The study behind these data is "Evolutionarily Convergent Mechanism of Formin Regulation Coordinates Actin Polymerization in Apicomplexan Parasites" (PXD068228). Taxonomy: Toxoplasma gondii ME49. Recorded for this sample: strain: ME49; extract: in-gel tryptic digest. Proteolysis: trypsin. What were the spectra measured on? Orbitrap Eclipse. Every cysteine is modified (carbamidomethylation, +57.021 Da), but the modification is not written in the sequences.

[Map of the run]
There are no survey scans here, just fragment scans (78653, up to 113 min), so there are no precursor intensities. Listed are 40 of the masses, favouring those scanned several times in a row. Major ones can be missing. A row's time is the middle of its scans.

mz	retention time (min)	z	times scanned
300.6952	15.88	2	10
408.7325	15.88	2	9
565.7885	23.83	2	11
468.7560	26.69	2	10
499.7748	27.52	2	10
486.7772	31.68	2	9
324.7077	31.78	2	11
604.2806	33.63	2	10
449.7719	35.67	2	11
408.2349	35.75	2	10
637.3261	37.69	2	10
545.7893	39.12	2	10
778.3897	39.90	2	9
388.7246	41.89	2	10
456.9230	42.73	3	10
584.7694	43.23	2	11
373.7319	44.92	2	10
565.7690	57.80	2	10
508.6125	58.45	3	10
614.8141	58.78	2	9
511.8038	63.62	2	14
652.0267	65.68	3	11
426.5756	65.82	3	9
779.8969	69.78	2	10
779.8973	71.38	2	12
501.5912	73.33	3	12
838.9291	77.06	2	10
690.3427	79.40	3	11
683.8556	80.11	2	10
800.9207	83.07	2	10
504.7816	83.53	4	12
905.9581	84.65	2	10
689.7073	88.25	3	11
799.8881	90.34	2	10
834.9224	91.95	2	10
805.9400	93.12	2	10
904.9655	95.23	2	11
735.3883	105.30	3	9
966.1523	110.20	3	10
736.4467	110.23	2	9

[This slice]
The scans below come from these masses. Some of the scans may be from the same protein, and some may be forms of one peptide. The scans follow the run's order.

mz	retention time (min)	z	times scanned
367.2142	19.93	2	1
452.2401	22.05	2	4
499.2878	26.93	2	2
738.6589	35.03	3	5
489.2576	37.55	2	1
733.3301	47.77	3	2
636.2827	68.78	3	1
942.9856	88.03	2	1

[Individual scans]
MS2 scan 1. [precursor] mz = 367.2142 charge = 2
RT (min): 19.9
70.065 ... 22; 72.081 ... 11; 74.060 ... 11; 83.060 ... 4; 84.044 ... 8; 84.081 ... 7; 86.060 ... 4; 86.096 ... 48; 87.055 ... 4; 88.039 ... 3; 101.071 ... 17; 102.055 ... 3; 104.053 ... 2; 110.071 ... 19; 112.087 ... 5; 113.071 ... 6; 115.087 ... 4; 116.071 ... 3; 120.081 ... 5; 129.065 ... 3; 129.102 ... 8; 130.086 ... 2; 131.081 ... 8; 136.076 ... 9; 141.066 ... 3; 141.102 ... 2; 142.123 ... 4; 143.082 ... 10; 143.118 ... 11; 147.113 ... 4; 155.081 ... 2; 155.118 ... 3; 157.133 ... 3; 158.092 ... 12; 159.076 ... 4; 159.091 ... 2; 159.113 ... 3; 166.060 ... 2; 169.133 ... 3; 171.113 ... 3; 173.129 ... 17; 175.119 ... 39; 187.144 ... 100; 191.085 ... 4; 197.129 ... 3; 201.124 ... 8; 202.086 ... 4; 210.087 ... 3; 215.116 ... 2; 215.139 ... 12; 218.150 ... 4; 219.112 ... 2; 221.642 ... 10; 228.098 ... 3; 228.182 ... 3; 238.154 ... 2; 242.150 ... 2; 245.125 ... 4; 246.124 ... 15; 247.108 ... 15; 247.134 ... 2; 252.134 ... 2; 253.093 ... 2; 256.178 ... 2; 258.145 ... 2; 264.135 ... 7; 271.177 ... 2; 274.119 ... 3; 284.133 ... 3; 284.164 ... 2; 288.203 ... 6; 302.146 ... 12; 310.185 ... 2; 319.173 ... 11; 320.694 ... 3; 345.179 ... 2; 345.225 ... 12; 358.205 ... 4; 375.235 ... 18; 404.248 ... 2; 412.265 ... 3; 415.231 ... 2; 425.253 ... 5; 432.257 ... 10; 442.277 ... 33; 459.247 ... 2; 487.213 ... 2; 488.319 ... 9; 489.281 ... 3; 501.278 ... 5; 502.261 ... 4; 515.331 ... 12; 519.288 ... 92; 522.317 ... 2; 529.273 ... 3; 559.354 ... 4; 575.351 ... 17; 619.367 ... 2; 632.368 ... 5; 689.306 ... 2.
Rank 1: TLSLGSR, 0.85
Identified fragments:
74.060: a1
86.096: immonium L/I
112.087: immonium R-NH3
143.118: int. LG-CO
158.092: y1-NH3
171.113: int. LG
173.129: int. LS-CO
175.119: y1
187.144: a2
197.129: b2-H2O
201.124: int. LS
215.139: b2
245.125: y2-NH3
258.145: int. SLG
284.164: b3-H2O
302.146: y3-NH3
319.173: y3
345.179: int. SLGS
358.205: precursor-H2O²⁺
415.231: y4-NH3
432.257: y4
501.278: y5-H2O
502.261: y5-NH3
519.288: y5
632.368: y6

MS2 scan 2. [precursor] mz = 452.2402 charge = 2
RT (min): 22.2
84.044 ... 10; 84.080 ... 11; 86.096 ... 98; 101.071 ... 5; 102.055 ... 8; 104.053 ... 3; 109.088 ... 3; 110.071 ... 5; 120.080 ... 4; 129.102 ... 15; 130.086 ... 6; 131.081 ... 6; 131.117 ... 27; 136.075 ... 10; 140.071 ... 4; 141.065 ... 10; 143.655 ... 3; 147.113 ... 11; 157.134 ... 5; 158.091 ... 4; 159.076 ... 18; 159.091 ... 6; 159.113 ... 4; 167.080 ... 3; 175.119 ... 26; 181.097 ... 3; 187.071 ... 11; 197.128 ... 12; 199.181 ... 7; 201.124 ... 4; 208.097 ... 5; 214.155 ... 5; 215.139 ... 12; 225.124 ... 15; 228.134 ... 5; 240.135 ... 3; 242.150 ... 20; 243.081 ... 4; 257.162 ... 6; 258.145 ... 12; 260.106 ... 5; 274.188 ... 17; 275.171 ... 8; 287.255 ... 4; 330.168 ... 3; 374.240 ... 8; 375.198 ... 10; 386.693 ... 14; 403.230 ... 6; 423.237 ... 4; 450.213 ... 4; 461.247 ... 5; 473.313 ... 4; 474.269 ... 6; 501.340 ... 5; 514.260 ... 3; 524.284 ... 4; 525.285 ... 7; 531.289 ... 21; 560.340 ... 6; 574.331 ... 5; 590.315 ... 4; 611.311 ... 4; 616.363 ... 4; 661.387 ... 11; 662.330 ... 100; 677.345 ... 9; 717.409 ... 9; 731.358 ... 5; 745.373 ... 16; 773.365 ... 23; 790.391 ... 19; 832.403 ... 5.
Rank 1: LQMQEVR, 0.99
Identified fragments:
84.044: immonium E-H2O
86.096: immonium L/I
101.071: immonium Q
102.055: immonium E
104.053: immonium M
158.091: y1-NH3
175.119: y1
214.155: a2
225.124: b2-NH3
242.150: b2
257.162: y2-NH3
260.106: int. QM
274.188: y2
386.693: y6-H2O²⁺
403.230: y3
514.260: y4-NH3
531.289: y4
662.330: y5
773.365: y6-NH3
790.391: y6

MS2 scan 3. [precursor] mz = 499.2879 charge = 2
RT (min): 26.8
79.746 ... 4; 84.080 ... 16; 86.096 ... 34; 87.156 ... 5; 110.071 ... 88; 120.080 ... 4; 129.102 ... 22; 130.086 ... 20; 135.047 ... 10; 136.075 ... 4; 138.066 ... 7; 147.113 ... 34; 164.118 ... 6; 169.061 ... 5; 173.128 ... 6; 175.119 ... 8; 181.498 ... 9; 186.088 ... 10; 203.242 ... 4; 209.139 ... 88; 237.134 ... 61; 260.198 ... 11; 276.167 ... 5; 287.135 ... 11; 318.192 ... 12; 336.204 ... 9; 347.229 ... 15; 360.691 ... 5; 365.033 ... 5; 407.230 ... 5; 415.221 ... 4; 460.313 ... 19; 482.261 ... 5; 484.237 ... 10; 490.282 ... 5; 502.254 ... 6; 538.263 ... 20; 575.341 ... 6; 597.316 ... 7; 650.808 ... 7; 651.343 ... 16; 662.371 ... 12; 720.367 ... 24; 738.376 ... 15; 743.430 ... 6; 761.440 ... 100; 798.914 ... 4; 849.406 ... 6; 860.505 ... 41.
Rank 1: HVVSDLSLK, 0.99
Identified fragments:
84.080: immonium K-NH3
86.096: immonium L/I
110.071: immonium H
129.102: y1-H2O
130.086: y1-NH3
147.113: y1
209.139: a2
237.134: b2
260.198: y2
318.192: b3-H2O
336.204: b3
347.229: y3
360.691: b7-H2O²⁺
415.221: int. VSDL
460.313: y4
490.282: precursor-H2O²⁺
538.263: b5
575.341: y5
651.343: b6
662.371: y6
720.367: b7-H2O
738.376: b7
743.430: y7-H2O
761.440: y7
860.505: y8

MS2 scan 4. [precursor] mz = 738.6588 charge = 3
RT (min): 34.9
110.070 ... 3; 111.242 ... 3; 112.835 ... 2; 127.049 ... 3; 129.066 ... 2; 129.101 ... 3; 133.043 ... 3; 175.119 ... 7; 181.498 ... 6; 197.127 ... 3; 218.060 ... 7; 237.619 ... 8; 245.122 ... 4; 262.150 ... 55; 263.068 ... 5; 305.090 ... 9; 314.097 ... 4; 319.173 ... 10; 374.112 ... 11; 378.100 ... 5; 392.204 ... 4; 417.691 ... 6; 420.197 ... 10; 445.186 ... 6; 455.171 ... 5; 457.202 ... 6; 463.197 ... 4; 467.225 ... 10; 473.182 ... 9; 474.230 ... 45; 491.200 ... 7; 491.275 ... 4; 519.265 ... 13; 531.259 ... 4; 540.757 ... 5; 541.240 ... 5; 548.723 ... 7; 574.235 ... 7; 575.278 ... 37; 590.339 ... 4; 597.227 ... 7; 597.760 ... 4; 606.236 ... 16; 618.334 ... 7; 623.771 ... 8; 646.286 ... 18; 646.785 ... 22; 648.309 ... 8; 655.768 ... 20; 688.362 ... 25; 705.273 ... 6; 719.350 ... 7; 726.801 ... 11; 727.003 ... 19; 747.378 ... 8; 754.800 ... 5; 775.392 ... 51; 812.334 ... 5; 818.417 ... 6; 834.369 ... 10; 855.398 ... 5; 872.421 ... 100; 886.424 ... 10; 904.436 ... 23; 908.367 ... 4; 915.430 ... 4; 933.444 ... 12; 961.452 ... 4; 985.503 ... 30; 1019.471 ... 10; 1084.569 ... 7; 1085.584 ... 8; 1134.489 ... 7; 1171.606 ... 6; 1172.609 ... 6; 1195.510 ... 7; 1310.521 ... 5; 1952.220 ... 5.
Rank 1: VPGQHVEADM[+15.9949]DDESLTPDSR, 0.99
Identified fragments:
110.070: immonium H
175.119: y1
197.127: b2
237.619: y4²⁺
245.122: y2-NH3
262.150: y2
263.068: int. DM[+15.9949]
420.197: int. PGQH
457.202: y4-NH3
467.225: b9²⁺
474.230: y4
491.275: a5
519.265: b5
575.278: y5
590.339: a6
618.334: b6
648.309: int. PGQHVE
655.768: b12²⁺
688.362: y6
747.378: b7
754.800: b14-H2O²⁺
775.392: y7
818.417: b8
886.424: y8-H2O
904.436: y8
908.367: y16-NH3²⁺
915.430: b9-H2O
933.444: b9
1019.471: y9
1134.489: y10
1195.510: b11
1310.521: b12

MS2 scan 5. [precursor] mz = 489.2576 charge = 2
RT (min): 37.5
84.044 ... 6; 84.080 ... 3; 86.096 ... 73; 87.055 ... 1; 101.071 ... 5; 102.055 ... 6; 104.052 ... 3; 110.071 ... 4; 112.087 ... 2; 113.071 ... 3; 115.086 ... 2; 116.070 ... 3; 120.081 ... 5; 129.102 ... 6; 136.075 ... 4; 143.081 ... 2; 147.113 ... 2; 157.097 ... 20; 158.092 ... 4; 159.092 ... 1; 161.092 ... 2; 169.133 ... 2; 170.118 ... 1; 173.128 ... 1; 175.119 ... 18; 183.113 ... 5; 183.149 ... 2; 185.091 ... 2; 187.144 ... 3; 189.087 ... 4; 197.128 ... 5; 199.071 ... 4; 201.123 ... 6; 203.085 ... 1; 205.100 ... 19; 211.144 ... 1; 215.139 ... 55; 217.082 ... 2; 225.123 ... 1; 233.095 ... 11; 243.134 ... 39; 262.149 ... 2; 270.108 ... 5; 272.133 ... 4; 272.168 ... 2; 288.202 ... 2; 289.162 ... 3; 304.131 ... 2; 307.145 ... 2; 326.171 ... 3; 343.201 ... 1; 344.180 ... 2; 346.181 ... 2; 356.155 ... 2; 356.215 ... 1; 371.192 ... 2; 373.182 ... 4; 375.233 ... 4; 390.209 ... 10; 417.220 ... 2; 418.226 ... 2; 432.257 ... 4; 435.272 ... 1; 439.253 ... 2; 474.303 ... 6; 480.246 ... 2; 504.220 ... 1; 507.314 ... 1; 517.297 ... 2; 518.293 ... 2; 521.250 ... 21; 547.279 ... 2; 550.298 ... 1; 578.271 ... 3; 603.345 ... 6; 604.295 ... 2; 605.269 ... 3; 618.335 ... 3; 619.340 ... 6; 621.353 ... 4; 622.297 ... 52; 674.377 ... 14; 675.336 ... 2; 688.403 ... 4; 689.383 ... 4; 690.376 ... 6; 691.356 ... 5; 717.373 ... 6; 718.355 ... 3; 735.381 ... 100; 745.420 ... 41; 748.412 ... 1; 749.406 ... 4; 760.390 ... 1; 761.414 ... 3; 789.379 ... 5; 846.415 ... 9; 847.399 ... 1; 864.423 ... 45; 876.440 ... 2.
Rank 1: IELTMTNR, 0.99
Identified fragments:
84.044: immonium E-H2O
86.096: immonium L/I
87.055: immonium N
102.055: immonium E
104.052: immonium M
112.087: immonium R-NH3
158.092: y1-NH3
175.119: y1
205.100: int. TM-CO
215.139: a2
225.123: b2-H2O
233.095: int. TM
243.134: b2
272.133: y2-NH3
289.162: y2
326.171: int. ELT-H2O
344.180: int. ELT
346.181: int. LTM
356.215: b3
373.182: y3-NH3
390.209: y3
439.253: b4-H2O
504.220: y4-NH3
521.250: y4
605.269: y5-NH3
622.297: y5
717.373: y6-H2O
718.355: y6-NH3
735.381: y6
846.415: y7-H2O
847.399: y7-NH3
864.423: y7

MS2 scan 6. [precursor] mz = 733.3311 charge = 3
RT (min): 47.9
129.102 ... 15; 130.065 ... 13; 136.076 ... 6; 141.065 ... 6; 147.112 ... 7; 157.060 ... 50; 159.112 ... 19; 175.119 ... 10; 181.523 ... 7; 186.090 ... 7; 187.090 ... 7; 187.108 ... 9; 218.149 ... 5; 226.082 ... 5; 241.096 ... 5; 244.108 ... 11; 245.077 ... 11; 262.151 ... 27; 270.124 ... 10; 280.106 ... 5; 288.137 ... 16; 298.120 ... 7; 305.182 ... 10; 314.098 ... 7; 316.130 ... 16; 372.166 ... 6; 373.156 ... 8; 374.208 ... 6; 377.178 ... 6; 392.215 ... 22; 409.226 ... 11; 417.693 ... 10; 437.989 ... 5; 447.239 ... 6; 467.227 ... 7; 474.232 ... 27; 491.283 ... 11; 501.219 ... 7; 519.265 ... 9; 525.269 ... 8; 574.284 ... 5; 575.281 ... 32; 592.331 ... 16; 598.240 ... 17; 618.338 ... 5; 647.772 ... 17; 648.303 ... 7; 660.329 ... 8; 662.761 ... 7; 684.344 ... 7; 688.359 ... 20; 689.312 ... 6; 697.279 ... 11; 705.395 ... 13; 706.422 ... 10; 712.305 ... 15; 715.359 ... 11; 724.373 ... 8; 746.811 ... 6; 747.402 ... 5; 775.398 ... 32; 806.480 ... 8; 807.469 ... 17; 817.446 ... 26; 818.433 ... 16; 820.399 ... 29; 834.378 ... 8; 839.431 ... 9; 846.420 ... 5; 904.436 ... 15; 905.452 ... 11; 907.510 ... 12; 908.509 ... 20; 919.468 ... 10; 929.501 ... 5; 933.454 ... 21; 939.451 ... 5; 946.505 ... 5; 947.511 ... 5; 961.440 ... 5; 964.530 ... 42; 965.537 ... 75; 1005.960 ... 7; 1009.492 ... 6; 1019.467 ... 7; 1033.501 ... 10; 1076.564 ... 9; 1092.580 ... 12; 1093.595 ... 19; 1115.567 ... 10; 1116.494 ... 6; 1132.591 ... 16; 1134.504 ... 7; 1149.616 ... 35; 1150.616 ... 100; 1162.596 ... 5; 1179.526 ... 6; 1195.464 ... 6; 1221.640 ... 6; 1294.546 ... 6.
Against scan 4, the neutral mass is about 15.98 Da lighter. Recurring here: that scan's y2, y4, y5, y6, y7, y8, y9 and y10. Moved by the same mass, divided by the ion's charge: that scan's b11 to 1179.526, b12 to 1294.546, b12²⁺ to 647.772.
Rank 1: VPGQHVEADMDDESLTPDSR, 0.99
Identified fragments:
175.119: y1
262.151: y2
377.178: y3
467.227: b9²⁺
474.232: y4
519.265: b5
575.281: y5
618.338: b6
647.772: b12²⁺
688.359: y6
712.305: b13²⁺
746.811: b14-H2O²⁺
775.398: y7
904.436: y8
905.452: a9
933.454: b9
1019.467: y9
1116.494: y10-H2O
1134.504: y10
1179.526: b11
1294.546: b12

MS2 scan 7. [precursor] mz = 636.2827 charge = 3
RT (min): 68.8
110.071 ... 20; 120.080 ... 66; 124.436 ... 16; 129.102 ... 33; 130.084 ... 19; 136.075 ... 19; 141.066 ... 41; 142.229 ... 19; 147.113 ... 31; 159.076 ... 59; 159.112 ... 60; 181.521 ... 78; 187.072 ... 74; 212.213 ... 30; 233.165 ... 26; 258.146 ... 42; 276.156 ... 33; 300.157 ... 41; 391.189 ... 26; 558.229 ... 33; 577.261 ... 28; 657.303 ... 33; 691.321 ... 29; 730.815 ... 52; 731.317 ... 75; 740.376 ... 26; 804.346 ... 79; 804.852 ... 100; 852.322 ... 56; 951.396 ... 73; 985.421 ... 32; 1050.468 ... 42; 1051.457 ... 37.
Rank 1: GEIFADSHVVCDWDEK, 0.99
Identified fragments:
110.071: immonium H
120.080: immonium F
129.102: y1-H2O
130.084: y1-NH3
147.113: y1
159.076: a2
187.072: b2
258.146: y2-H2O
276.156: y2
300.157: b3
391.189: y3
577.261: y4
730.815: y12²⁺
731.317: y12²⁺ 13C
804.346: y13²⁺
804.852: y13²⁺ 13C
852.322: y6
951.396: y7
1050.468: y8

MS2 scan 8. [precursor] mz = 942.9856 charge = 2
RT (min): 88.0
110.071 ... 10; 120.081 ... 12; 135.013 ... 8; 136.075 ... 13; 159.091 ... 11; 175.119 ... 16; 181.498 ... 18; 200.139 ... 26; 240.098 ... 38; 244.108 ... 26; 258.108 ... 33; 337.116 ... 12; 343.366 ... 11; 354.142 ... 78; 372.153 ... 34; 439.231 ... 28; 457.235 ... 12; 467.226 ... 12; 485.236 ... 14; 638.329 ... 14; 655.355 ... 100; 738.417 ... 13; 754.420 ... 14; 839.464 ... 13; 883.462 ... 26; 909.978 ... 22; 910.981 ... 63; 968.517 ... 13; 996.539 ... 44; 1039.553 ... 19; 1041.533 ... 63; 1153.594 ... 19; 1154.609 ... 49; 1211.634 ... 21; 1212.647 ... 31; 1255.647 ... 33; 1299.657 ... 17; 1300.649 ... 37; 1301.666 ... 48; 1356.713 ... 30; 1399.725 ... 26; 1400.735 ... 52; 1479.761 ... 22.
Rank 1: GWVWTTSALEVPPSAQR, 0.99
Identified fragments:
159.091: immonium W
175.119: y1
244.108: b2
638.329: y6-NH3
655.355: y6
754.420: y7
883.462: y8
996.539: y9
1154.609: y11
1255.647: y12
1356.713: y13

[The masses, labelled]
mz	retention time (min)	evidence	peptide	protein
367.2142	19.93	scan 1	TLSLGSR	Heat shock protein 101, putative (S8GLC5)
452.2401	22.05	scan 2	LQMQEVR	Heat shock protein 101, putative (S8GLC5)
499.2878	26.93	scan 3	HVVSDLSLK	Heat shock protein 101, putative (S8GLC5)
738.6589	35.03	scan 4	VPGQHVEADM[+15.9949]DDESLTPDSR	Heat shock protein 101, putative (S8GLC5)
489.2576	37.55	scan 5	IELTMTNR	Heat shock protein 101, putative (S8GLC5)
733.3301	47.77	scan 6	VPGQHVEADMDDESLTPDSR	Heat shock protein 101, putative (S8GLC5)
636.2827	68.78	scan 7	GEIFADSHVVCDWDEK	Heat shock protein 101, putative (S8GLC5)
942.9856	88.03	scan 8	GWVWTTSALEVPPSAQR	Heat shock protein 101, putative (S8GLC5)

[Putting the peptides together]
- Scans 1, 2, 3, 4, 5, 6, 7 and 8: 7 peptides of Heat shock protein 101, putative (TGME49_257990, S8GLC5). These scans cover residues 786-792, 800-807, 833-841, 845-860 and 863-906 of its 927 residues.